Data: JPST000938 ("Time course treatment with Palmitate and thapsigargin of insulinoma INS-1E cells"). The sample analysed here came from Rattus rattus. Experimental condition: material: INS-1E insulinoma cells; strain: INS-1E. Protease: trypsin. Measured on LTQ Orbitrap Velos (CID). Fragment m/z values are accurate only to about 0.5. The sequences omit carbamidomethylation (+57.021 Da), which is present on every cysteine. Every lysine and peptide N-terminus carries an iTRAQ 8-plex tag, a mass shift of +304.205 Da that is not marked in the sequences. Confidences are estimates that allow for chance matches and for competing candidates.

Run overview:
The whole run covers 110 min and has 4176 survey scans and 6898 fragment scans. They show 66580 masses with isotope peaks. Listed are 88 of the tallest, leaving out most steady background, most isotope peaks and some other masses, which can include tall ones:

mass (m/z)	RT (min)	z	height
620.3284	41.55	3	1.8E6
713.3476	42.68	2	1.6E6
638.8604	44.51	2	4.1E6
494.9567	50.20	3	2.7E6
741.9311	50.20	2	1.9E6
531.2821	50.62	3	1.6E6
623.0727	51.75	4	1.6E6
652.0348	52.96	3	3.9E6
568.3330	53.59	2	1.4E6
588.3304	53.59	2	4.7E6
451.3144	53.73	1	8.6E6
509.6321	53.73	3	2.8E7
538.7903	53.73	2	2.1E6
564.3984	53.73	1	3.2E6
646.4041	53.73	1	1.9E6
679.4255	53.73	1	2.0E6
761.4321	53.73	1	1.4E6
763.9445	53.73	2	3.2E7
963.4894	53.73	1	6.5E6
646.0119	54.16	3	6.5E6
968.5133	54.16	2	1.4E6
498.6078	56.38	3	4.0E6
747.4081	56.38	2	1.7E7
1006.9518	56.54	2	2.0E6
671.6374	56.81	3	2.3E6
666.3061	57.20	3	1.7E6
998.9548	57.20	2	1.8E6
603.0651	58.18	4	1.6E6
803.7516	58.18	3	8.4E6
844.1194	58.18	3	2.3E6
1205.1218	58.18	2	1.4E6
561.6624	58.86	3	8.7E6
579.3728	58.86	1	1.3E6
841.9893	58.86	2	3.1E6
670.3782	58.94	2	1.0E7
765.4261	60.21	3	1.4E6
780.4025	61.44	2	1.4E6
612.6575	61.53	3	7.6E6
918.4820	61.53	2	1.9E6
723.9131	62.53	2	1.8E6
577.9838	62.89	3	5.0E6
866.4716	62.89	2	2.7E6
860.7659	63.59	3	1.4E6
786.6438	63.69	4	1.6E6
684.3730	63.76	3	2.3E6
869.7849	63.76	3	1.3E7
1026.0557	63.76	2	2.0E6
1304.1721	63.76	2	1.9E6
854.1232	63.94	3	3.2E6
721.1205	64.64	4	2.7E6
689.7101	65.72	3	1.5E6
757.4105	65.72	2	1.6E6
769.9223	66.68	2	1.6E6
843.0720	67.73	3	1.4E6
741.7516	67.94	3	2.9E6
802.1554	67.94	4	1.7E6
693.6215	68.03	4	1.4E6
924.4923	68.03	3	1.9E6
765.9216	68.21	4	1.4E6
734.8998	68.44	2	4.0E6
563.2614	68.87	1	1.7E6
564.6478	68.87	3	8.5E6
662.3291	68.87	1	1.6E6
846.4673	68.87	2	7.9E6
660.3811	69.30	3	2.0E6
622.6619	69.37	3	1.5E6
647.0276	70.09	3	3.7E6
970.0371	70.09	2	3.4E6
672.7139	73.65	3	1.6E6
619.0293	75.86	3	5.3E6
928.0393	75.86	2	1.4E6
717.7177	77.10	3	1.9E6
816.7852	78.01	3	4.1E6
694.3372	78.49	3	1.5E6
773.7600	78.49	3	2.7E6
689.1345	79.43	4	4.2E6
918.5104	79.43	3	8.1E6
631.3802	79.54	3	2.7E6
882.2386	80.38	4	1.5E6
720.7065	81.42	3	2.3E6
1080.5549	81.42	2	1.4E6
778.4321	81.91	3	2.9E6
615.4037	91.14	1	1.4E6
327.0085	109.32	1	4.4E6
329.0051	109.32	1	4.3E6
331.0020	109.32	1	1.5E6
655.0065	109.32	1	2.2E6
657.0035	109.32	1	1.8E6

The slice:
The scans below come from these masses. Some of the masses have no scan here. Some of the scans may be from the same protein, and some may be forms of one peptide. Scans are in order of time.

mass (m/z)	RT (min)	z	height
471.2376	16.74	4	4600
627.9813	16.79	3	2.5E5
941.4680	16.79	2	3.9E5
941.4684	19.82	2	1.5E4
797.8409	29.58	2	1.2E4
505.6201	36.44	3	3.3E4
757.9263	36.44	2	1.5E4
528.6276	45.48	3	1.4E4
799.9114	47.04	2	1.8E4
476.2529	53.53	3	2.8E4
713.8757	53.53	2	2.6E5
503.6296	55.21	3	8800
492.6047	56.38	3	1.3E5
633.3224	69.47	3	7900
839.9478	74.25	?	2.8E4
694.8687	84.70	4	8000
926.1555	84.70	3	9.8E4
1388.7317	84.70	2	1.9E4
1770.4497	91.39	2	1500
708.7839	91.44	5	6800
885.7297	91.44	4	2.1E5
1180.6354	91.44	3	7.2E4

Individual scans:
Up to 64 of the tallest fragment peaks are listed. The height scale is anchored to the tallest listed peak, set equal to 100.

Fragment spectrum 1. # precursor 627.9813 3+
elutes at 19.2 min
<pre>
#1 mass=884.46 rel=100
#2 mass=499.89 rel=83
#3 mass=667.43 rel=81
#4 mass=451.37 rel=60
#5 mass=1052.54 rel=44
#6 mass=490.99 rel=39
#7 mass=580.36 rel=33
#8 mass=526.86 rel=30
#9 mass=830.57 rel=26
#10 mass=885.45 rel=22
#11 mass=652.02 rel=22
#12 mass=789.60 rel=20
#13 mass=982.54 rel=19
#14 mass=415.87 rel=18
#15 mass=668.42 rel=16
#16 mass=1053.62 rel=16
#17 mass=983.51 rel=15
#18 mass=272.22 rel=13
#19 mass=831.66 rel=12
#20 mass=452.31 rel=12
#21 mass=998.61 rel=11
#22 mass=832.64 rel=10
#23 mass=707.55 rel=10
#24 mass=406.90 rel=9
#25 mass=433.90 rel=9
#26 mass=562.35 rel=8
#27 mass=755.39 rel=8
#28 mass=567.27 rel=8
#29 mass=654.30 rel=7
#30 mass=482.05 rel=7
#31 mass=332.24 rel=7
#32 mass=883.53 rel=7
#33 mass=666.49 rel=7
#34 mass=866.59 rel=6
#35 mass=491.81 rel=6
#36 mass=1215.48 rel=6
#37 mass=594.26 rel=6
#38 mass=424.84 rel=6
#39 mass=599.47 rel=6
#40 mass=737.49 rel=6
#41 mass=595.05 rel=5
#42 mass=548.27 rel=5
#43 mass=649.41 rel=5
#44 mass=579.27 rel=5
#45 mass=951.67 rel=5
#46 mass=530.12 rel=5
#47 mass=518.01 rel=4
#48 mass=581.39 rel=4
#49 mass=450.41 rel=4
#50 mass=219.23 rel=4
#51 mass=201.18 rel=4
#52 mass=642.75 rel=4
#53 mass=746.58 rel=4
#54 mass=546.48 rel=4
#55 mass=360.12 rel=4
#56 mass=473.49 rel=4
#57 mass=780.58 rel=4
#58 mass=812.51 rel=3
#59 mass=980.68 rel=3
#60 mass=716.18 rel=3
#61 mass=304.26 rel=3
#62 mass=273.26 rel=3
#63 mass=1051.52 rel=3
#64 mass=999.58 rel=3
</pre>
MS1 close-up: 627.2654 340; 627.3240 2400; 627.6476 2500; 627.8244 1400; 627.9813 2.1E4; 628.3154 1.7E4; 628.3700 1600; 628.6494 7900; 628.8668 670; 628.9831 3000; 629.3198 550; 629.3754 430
Hits:
1. M(+15.99)DSTEPAYSEK: firm
Explained peaks:
ion	m/z
y4^2	415.87
b5-H2O^2	433.90
y1	451.37
y6-H2O^2 or b6^2	490.99
y6^2	499.89
b7^2	526.86
y2-H2O	562.35
b2	567.27
y2	580.36
y2+i	581.39
b8-H2O^2	599.47
b9^2	652.02
b3	654.30
y3	667.43
y3+i	668.42
b10-H2O^2 or y10-NH3^2	707.55
b4-H2O	737.49
b4	755.39
y4-H2O	812.51
y4	830.57
y4+i	831.66
y5-H2O	883.53
b5	884.46
b5+i	885.45
y6	998.61
y6+i	999.58
b7	1052.54
b7+i	1053.62
b8	1215.48

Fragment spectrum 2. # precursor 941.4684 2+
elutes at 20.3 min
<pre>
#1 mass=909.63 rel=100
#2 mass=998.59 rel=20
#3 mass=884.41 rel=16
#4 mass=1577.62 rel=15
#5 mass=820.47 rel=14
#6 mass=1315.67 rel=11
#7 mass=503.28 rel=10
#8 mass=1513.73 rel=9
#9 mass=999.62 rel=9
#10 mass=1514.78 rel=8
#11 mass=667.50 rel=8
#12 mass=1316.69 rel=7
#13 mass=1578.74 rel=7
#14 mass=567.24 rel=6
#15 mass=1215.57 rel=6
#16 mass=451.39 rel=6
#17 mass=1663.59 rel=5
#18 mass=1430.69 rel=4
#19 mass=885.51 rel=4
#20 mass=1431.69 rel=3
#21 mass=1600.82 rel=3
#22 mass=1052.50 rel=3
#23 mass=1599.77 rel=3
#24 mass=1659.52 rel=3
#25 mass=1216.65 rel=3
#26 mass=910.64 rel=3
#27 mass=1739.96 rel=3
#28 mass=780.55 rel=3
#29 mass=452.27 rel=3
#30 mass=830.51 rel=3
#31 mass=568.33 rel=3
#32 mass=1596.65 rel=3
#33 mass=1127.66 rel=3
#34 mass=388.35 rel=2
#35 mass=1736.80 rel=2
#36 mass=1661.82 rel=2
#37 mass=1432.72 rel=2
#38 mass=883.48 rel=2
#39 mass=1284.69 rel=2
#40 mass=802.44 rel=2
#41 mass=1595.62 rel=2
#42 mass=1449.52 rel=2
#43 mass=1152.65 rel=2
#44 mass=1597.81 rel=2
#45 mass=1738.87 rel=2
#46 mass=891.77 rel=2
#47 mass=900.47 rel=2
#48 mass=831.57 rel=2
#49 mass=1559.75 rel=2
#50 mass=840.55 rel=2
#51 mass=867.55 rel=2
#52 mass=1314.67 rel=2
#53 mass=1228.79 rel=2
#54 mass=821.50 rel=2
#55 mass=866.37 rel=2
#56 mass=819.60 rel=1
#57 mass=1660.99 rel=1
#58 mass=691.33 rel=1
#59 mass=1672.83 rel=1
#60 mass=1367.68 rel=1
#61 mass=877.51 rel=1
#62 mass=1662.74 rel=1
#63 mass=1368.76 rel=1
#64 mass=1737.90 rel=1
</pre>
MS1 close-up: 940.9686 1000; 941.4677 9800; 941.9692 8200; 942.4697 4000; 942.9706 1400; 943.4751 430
The same neutral mass as scan 1, in a different charge state. Recurring here: that scan's b2, b5, b7, b8, y3, y4 and y6.
Hits:
1. M(+15.99)DSTEPAYSEK: firm
Explained peaks:
ion	m/z
b1	452.27
b2	567.24
b2+i	568.33
y3	667.50
y4	830.51
y4+i	831.57
b5-H2O	866.37
y5-H2O	883.48
b5	884.41
b5+i	885.51
y6	998.59
y6+i	999.62
b7	1052.50
y7	1127.66
b8	1215.57
b8+i	1216.65
b9-H2O	1284.69
y9	1315.67
y9+i	1316.69
y10	1430.69
b10	1431.69
b10+i	1432.72

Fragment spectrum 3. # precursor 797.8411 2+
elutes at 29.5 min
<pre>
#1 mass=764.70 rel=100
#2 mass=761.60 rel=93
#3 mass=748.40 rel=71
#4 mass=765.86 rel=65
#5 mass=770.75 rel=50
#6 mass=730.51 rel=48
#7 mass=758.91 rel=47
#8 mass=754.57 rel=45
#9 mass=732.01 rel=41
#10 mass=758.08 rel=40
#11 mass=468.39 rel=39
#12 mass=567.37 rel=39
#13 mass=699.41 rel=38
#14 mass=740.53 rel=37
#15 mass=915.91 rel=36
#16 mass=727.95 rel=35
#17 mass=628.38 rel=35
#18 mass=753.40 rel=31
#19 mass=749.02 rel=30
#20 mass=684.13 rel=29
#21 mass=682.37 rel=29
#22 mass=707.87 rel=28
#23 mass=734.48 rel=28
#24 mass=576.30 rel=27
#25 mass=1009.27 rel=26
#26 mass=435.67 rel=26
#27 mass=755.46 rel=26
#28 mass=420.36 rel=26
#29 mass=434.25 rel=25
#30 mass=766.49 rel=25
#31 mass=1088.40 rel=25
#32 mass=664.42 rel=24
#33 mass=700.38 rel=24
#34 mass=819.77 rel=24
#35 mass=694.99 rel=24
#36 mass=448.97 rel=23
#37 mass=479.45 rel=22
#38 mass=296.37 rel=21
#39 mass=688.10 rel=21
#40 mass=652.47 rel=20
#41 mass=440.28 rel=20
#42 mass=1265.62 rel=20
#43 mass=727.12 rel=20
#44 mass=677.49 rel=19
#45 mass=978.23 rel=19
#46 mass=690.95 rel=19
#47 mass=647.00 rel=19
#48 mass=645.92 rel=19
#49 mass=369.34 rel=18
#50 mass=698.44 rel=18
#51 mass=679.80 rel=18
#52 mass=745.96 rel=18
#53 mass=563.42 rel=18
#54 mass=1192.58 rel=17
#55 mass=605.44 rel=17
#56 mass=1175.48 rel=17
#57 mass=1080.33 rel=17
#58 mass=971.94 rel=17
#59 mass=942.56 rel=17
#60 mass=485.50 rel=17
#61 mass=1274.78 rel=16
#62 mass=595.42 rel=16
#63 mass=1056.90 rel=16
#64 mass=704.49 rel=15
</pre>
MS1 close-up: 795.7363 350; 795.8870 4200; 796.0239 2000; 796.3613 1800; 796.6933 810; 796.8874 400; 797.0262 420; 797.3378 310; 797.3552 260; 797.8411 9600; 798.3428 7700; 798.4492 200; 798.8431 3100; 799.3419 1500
Hits: no reliable match

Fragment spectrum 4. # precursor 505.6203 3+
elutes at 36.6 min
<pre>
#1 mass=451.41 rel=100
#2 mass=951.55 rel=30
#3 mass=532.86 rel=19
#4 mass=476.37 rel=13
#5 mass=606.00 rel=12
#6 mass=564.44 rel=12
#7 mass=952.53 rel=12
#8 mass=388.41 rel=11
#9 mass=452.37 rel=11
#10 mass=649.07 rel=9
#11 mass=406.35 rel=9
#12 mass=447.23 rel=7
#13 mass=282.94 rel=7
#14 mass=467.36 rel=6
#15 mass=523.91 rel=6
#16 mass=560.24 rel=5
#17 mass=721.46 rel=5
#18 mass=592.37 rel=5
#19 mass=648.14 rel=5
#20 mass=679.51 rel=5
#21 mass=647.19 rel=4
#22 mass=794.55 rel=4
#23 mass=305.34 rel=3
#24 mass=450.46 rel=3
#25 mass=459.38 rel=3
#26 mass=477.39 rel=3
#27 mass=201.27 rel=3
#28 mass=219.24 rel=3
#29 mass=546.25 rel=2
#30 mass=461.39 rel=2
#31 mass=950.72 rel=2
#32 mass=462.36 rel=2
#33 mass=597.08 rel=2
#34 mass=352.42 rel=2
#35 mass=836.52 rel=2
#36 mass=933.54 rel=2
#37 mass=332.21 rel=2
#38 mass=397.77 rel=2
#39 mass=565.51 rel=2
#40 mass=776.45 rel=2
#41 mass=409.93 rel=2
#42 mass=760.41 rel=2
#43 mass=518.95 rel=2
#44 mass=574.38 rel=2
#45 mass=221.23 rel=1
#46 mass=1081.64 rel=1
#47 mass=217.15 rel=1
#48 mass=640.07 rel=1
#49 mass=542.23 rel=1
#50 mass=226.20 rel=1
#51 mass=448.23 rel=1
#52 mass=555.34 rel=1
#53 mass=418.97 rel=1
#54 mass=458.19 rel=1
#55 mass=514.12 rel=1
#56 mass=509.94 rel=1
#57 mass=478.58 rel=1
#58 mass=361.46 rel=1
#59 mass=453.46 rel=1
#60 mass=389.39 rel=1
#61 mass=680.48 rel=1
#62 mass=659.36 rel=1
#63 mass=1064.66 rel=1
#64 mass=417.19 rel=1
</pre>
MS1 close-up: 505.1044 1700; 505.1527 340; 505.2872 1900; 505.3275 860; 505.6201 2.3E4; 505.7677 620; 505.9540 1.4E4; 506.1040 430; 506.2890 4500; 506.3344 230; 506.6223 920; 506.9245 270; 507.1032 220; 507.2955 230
Hits:
1. TVSEDDLK: firm
Explained peaks:
ion	m/z
y2^2	282.94
b1	406.35
y1	451.41
y1+i	452.37
b6-H2O^2	467.36
b6^2	476.37
b7-H2O^2	523.91
b7^2	532.86
y2	564.44
y2+i	565.51
b3	592.37
y3	679.51
y3+i	680.48
b4	721.46
y4	794.55
b5	836.52
b6	951.55
b6+i	952.53
b7	1064.66

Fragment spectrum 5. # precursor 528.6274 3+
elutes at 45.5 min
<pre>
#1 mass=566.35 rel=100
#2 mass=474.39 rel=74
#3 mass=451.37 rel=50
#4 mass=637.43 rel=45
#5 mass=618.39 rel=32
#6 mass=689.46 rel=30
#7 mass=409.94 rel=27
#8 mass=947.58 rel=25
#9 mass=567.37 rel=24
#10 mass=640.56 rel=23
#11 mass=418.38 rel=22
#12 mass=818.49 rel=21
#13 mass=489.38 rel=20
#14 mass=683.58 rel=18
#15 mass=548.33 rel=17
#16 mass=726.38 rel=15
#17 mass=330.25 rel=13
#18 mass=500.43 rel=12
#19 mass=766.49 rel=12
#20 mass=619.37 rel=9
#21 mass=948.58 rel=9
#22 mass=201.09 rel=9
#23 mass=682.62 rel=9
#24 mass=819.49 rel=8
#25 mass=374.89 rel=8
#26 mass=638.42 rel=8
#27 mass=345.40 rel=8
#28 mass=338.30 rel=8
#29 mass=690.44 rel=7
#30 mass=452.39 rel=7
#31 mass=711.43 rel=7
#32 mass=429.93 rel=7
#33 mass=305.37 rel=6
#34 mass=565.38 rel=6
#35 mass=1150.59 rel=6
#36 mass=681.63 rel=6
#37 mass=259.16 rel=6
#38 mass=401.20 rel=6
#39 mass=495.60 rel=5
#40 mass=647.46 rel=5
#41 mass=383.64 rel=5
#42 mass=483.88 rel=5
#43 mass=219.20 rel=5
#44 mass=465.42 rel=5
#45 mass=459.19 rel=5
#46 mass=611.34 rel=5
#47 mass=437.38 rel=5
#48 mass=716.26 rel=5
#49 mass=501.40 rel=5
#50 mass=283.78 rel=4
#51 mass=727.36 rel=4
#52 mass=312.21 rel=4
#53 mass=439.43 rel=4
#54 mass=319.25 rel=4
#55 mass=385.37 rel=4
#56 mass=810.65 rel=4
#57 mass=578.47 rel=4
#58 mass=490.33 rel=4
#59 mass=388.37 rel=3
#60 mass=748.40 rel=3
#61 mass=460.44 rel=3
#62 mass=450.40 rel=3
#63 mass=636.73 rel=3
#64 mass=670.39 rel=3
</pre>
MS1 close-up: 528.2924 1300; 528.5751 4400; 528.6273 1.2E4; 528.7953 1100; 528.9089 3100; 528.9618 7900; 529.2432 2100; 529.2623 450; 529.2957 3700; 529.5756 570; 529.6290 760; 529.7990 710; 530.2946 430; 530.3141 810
Hits:
1. LAEAEEADK: firm
Explained peaks:
ion	m/z
y2^2	283.78
y3^2	319.25
b4^2	345.40
y4-H2O^2	374.89
b5^2	409.94
b1	418.38
y1	451.37
y1+i	452.39
b6-H2O^2	465.42
b6^2	474.39
y6^2	483.88
b2	489.38
b2+i	490.33
y7^2	548.33
y2	566.35
b3	618.39
y3	637.43
y3+i	638.42
b4	689.46
b4+i	690.44
y4	766.49
b5	818.49
b5+i	819.49
b6	947.58
b6+i	948.58

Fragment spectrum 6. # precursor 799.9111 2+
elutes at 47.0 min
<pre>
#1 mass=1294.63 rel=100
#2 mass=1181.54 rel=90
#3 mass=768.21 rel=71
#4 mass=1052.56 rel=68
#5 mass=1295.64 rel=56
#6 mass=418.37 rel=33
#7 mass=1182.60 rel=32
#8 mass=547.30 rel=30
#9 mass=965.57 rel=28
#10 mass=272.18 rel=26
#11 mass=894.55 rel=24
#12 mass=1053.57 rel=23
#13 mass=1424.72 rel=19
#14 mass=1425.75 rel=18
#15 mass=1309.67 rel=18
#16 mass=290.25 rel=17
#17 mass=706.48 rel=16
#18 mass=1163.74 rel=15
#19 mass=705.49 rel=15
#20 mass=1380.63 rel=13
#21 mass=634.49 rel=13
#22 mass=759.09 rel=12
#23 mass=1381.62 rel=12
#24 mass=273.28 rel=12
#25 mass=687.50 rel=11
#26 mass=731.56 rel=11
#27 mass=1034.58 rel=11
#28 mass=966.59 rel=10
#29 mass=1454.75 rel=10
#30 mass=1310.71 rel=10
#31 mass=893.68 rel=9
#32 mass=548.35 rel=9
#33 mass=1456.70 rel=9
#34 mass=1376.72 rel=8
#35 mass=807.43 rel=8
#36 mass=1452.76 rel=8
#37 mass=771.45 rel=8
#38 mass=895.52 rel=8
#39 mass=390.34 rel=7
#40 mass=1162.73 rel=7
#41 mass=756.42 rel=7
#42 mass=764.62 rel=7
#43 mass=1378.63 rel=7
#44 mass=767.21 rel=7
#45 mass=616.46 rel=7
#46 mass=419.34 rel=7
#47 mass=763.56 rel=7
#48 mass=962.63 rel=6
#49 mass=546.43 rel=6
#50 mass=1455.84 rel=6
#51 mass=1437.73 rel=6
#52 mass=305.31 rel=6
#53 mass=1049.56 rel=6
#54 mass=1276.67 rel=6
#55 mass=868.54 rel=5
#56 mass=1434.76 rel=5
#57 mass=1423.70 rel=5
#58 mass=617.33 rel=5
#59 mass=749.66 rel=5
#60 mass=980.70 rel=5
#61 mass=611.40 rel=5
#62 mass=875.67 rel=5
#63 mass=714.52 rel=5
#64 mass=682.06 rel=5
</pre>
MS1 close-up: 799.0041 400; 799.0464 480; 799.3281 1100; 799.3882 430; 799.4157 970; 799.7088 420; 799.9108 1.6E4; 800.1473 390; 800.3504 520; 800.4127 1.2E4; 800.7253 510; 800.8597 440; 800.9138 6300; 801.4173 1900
Hits:
1. LESASTSSLEDR: firm
Explained peaks:
ion	m/z
y2-H2O	272.18
y2	290.25
a1	390.34
b1	418.37
b2	547.30
b2+i	548.35
b3-H2O	616.46
b3	634.49
b4-H2O	687.50
b4	705.49
y6	706.48
a5	764.62
y7	807.43
b6-H2O	875.67
b6	893.68
y8	894.55
y8+i	895.52
b7-H2O	962.63
y9	965.57
y9+i	966.59
b7	980.70
y10-H2O	1034.58
b8-H2O	1049.56
y10	1052.56
y10+i	1053.57
b9-H2O	1162.73
y11-H2O or b9-NH3	1163.74
y11	1181.54
y11+i	1182.60
b10	1309.67
b10+i	1310.71
b11	1424.72
b11+i	1425.75

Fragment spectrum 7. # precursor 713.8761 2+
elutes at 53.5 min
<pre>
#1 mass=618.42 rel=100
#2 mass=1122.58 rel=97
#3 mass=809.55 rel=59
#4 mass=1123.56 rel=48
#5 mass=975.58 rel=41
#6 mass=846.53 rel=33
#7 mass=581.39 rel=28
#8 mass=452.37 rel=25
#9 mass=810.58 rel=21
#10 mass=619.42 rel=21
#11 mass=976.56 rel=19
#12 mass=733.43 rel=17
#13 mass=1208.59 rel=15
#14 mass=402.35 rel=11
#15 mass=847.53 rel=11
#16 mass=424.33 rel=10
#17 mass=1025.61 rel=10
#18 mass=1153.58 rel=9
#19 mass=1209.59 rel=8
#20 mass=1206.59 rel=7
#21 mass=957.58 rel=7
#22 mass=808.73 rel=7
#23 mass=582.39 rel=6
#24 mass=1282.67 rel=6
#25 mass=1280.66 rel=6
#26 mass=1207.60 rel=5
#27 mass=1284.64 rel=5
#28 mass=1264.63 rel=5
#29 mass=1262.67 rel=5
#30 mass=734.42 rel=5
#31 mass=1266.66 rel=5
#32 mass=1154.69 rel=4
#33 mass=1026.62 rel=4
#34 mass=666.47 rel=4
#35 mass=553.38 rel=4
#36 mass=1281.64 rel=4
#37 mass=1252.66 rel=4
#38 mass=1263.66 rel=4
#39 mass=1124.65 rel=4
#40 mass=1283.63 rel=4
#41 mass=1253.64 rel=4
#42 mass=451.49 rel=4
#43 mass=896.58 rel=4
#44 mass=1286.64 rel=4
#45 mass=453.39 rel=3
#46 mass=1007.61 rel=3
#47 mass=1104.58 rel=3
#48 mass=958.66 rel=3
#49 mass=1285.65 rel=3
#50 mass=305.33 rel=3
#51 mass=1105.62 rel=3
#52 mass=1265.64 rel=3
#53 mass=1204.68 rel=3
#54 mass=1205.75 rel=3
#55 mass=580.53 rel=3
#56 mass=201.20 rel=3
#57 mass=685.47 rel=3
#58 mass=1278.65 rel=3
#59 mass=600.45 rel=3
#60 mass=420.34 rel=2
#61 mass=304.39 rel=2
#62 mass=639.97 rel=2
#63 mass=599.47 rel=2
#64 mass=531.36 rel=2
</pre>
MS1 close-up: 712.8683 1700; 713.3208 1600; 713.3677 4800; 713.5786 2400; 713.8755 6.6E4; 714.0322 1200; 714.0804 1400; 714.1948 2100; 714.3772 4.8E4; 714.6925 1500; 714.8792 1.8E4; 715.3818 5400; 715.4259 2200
Hits:
1. FELDSEQVR: firm
Explained peaks:
ion	m/z
y3	402.35
a1	424.33
b1	452.37
b1+i	453.39
y4	531.36
a2	553.38
b2	581.39
b2+i	582.39
y5-H2O	600.45
y5	618.42
y5+i	619.42
a3	666.47
y6	733.43
y6+i	734.42
b4	809.55
b4+i	810.58
y7	846.53
y7+i	847.53
b5	896.58
y8-H2O	957.58
y8-H2O+i	958.66
y8	975.58
y8+i	976.56
b6-H2O	1007.61
b6	1025.61
b6+i	1026.62
b7	1153.58
b7+i	1154.69
b8	1252.66
b8+i	1253.64

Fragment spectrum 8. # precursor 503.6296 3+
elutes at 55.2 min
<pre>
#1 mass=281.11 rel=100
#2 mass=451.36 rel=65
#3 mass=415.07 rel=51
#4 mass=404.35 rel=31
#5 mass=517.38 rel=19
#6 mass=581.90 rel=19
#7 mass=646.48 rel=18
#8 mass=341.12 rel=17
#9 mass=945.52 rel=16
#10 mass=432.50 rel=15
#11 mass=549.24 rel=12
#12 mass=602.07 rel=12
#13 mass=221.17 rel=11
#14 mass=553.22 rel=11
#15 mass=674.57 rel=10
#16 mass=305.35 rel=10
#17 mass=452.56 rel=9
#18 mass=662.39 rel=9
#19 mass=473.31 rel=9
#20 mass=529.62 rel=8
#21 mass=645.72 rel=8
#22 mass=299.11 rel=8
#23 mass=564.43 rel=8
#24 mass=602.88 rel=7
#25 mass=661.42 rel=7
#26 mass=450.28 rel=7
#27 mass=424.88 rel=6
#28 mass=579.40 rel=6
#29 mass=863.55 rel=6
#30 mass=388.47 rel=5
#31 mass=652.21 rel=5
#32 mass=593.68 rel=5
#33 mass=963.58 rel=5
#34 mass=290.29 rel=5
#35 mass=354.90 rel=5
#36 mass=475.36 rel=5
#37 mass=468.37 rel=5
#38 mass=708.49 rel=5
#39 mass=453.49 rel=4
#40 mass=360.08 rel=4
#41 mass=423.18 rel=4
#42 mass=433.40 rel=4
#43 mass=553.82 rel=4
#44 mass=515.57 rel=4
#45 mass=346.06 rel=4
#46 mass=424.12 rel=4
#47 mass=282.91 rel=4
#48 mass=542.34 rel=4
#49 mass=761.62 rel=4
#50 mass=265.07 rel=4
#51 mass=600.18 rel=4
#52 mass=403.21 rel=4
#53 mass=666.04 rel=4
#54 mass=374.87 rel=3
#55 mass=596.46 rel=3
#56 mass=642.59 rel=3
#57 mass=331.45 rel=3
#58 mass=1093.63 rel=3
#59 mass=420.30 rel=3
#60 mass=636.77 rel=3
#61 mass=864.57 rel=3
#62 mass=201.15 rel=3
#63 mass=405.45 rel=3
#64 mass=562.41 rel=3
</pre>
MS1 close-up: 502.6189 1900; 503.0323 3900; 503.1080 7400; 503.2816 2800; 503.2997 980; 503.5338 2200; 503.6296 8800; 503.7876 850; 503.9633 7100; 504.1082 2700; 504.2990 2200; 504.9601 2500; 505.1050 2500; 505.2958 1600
Hits:
1. VLEDSD(-18.01)LK: fair
2. VLEDS(-18.01)DLK: speculative
These differ only in where the modification sits.
Explained peaks for the first candidate:
ion	m/z
y4^2	374.87
b1	404.35
b1+i	405.45
b5^2	424.88
y5^2	432.50
y1	451.36
b6^2	473.31
b2	517.38
b7^2	529.62
y7^2	553.22
y2	564.43
b3	646.48
y3	661.42
y5	863.55
y5+i	864.57
b6	945.52

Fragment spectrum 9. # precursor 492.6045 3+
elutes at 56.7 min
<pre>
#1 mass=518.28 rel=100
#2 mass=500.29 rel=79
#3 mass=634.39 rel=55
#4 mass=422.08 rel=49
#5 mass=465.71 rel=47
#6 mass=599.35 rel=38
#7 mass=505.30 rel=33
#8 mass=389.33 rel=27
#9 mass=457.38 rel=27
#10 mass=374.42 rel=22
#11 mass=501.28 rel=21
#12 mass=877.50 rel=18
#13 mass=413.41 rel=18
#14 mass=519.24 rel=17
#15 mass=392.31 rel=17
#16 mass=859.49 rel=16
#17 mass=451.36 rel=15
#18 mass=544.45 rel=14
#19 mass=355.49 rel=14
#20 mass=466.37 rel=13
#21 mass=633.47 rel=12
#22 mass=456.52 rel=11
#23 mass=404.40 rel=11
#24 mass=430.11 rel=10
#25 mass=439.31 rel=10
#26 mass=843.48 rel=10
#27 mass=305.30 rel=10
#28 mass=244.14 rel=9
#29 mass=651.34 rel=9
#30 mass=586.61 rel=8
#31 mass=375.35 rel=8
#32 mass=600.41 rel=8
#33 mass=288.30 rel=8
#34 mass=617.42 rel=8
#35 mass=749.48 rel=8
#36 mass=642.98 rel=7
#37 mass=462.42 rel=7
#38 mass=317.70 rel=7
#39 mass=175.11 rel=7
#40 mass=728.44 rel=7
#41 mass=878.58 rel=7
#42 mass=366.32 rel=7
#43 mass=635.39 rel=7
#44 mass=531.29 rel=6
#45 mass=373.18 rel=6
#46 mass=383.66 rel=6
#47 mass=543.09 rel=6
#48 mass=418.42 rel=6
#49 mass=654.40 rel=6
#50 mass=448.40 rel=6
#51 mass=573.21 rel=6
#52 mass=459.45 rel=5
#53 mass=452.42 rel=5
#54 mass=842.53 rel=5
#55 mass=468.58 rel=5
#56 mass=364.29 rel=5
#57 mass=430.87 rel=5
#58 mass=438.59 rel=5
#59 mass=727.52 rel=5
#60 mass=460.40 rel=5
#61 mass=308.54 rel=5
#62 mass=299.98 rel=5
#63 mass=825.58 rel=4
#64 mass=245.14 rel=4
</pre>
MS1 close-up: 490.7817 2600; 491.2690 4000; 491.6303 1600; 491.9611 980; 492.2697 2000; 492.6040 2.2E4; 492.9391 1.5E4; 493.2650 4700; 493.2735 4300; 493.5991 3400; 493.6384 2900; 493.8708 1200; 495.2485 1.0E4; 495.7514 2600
Hits:
1. SLED(-18.01)QVETLR: fair
2. SLEDQVE(-18.01)TLR: speculative
These differ only in where the modification sits.
Explained peaks for the first candidate:
ion	m/z
y1	175.11
y2	288.30
y6^2	373.18
y3	389.33
b1	392.31
y7^2	422.08
y4-H2O	500.29
b2	505.30
y4	518.28
y4+i	519.24
b7^2	544.45
y5	617.42
b3	634.39
b3+i	635.39
b9^2	651.34
y6-NH3	728.44
b5	859.49

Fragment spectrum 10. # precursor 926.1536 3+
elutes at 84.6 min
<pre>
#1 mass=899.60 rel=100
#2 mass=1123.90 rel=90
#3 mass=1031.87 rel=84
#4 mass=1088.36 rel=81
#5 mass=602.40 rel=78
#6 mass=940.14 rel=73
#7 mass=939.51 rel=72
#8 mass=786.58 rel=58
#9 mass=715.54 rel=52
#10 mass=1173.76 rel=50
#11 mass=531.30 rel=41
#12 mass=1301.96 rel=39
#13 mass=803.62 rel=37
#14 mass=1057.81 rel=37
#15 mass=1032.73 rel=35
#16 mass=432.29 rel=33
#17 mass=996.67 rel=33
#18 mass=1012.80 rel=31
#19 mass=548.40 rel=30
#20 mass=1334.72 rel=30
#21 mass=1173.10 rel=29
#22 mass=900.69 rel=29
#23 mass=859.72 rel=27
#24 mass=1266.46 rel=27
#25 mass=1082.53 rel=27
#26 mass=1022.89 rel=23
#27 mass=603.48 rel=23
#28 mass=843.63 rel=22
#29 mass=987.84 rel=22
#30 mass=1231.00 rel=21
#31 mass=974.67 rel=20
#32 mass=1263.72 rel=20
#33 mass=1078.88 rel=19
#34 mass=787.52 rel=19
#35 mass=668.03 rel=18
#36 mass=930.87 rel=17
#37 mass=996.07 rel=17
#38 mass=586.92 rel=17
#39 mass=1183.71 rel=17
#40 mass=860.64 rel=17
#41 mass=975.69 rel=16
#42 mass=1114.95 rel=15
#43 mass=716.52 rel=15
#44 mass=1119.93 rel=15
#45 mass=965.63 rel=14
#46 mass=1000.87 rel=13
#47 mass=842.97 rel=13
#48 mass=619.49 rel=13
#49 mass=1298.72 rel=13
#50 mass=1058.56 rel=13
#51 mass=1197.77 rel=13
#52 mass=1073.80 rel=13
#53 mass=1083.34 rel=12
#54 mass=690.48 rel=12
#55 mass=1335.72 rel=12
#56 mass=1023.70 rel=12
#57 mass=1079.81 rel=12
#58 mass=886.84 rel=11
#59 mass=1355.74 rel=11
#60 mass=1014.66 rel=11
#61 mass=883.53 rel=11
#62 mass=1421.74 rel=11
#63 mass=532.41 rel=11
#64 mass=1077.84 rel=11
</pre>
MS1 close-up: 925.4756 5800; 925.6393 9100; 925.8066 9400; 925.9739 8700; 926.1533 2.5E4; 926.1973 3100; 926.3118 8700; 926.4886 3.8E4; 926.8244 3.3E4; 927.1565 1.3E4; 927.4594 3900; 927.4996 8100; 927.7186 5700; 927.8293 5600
Hits:
1. SLNALTQCAASGDGNILALAVDAAR: firm
Explained peaks:
ion	m/z
y4	432.29
y5	531.30
y5+i	532.41
y6	602.40
y6+i	603.48
b3	619.49
b4	690.48
y7	715.54
y7+i	716.52
y8	786.58
y8+i	787.52
b5	803.62
y9	899.60
y9+i	900.69
b16^2	939.51
y20^2	987.84
b17^2	996.07
y10	1012.80
b7-H2O	1014.66
b18^2	1031.87
b19^2	1088.36
b20^2	1123.90
b21^2	1173.10
y12	1183.71
b22^2	1231.00
b9	1263.72
b23^2	1266.46
y13	1298.72
b24^2	1301.96
b10	1334.72
b10+i	1335.72
y14	1355.74
b11	1421.74

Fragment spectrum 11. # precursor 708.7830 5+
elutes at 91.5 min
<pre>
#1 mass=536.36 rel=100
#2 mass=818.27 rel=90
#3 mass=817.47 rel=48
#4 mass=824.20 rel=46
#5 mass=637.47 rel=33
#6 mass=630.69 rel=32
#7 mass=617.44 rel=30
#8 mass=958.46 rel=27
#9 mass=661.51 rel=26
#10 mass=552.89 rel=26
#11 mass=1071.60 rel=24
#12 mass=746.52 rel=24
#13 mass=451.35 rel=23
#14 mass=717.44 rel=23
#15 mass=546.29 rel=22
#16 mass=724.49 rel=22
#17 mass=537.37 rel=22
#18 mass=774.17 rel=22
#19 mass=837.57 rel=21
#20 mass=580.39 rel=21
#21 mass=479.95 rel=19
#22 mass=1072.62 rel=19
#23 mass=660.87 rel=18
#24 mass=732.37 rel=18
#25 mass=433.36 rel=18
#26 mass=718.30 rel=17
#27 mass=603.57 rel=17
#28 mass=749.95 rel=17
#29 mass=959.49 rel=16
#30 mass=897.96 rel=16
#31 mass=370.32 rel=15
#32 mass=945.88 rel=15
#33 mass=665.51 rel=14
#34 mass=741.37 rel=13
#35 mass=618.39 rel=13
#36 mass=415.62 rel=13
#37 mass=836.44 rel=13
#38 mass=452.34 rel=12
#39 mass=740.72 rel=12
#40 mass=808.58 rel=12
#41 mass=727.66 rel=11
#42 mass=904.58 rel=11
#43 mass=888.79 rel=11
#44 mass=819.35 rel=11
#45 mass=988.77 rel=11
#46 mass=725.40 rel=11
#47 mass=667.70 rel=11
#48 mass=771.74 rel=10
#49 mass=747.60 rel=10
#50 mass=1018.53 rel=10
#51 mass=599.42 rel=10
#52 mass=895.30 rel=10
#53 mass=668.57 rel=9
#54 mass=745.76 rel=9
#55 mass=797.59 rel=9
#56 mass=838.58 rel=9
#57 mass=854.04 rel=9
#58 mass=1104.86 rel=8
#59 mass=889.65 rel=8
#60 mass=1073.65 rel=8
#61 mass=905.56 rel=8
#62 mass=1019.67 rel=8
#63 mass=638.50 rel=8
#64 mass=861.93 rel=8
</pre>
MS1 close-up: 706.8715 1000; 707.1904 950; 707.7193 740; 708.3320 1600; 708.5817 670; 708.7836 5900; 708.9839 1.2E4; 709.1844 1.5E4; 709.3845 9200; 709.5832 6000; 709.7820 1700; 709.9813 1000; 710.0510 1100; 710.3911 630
Hits:
1. FM(+15.99)CAQLPNPVLDSISIIDTPGILSGEK: firm
Explained peaks:
ion	m/z
y1-H2O	433.36
y1	451.35
b6^2	536.36
y8^2	552.89
y2	580.39
b2	599.42
y9^2	603.57
y3	637.47
y3+i	638.50
y11^2	717.44
y4	724.49
y4+i	725.40
b3-H2O	741.37
y12^2	774.17
y13^2	817.47
y5	837.57
y5+i	838.58
b5	958.46
b5+i	959.49
b6	1071.60
b6+i	1072.62
y8	1104.86

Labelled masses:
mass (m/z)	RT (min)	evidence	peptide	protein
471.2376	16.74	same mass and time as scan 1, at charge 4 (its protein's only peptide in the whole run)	M(+15.99)DSTEPAYSEK	Eef1a2 (rests on one peptide)
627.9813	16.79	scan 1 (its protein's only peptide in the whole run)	M(+15.99)DSTEPAYSEK	Eef1a2 (rests on one peptide)
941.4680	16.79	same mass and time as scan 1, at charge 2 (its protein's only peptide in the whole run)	M(+15.99)DSTEPAYSEK	Eef1a2 (rests on one peptide)
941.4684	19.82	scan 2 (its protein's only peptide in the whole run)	M(+15.99)DSTEPAYSEK	Eef1a2 (rests on one peptide)
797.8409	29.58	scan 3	unknown	-
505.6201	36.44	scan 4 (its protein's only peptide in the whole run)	TVSEDDLK	Mylk (rests on one peptide)
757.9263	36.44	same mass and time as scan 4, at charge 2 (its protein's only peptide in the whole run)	TVSEDDLK	Mylk (rests on one peptide)
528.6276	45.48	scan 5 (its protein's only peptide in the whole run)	LAEAEEADK	Tfrc (rests on one peptide)
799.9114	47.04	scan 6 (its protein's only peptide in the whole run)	LESASTSSLEDR	Cwc25 (rests on one peptide)
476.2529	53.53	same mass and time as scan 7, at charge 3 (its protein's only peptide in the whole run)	FELDSEQVR	Naa35 (rests on one peptide)
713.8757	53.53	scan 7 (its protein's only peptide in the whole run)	FELDSEQVR	Naa35 (rests on one peptide)
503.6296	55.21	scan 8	VLEDSD(-18.01)LK (site uncertain)	Hspa5
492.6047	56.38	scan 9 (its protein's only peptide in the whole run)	SLED(-18.01)QVETLR (uncertain)	Prkcsh, if the peptide is right (rests on one peptide)
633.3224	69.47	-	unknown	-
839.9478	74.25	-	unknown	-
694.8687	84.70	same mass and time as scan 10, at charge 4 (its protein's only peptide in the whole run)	SLNALTQCAASGDGNILALAVDAAR	Mmut (rests on one peptide)
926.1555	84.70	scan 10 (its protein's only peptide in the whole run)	SLNALTQCAASGDGNILALAVDAAR	Mmut (rests on one peptide)
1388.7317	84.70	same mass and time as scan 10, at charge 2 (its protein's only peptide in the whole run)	SLNALTQCAASGDGNILALAVDAAR	Mmut (rests on one peptide)
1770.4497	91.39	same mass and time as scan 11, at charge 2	FM(+15.99)CAQLPNPVLDSISIIDTPGILSGEK	Ehd1
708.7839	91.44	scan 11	FM(+15.99)CAQLPNPVLDSISIIDTPGILSGEK	Ehd1
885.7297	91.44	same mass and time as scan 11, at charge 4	FM(+15.99)CAQLPNPVLDSISIIDTPGILSGEK	Ehd1
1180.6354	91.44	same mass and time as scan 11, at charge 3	FM(+15.99)CAQLPNPVLDSISIIDTPGILSGEK	Ehd1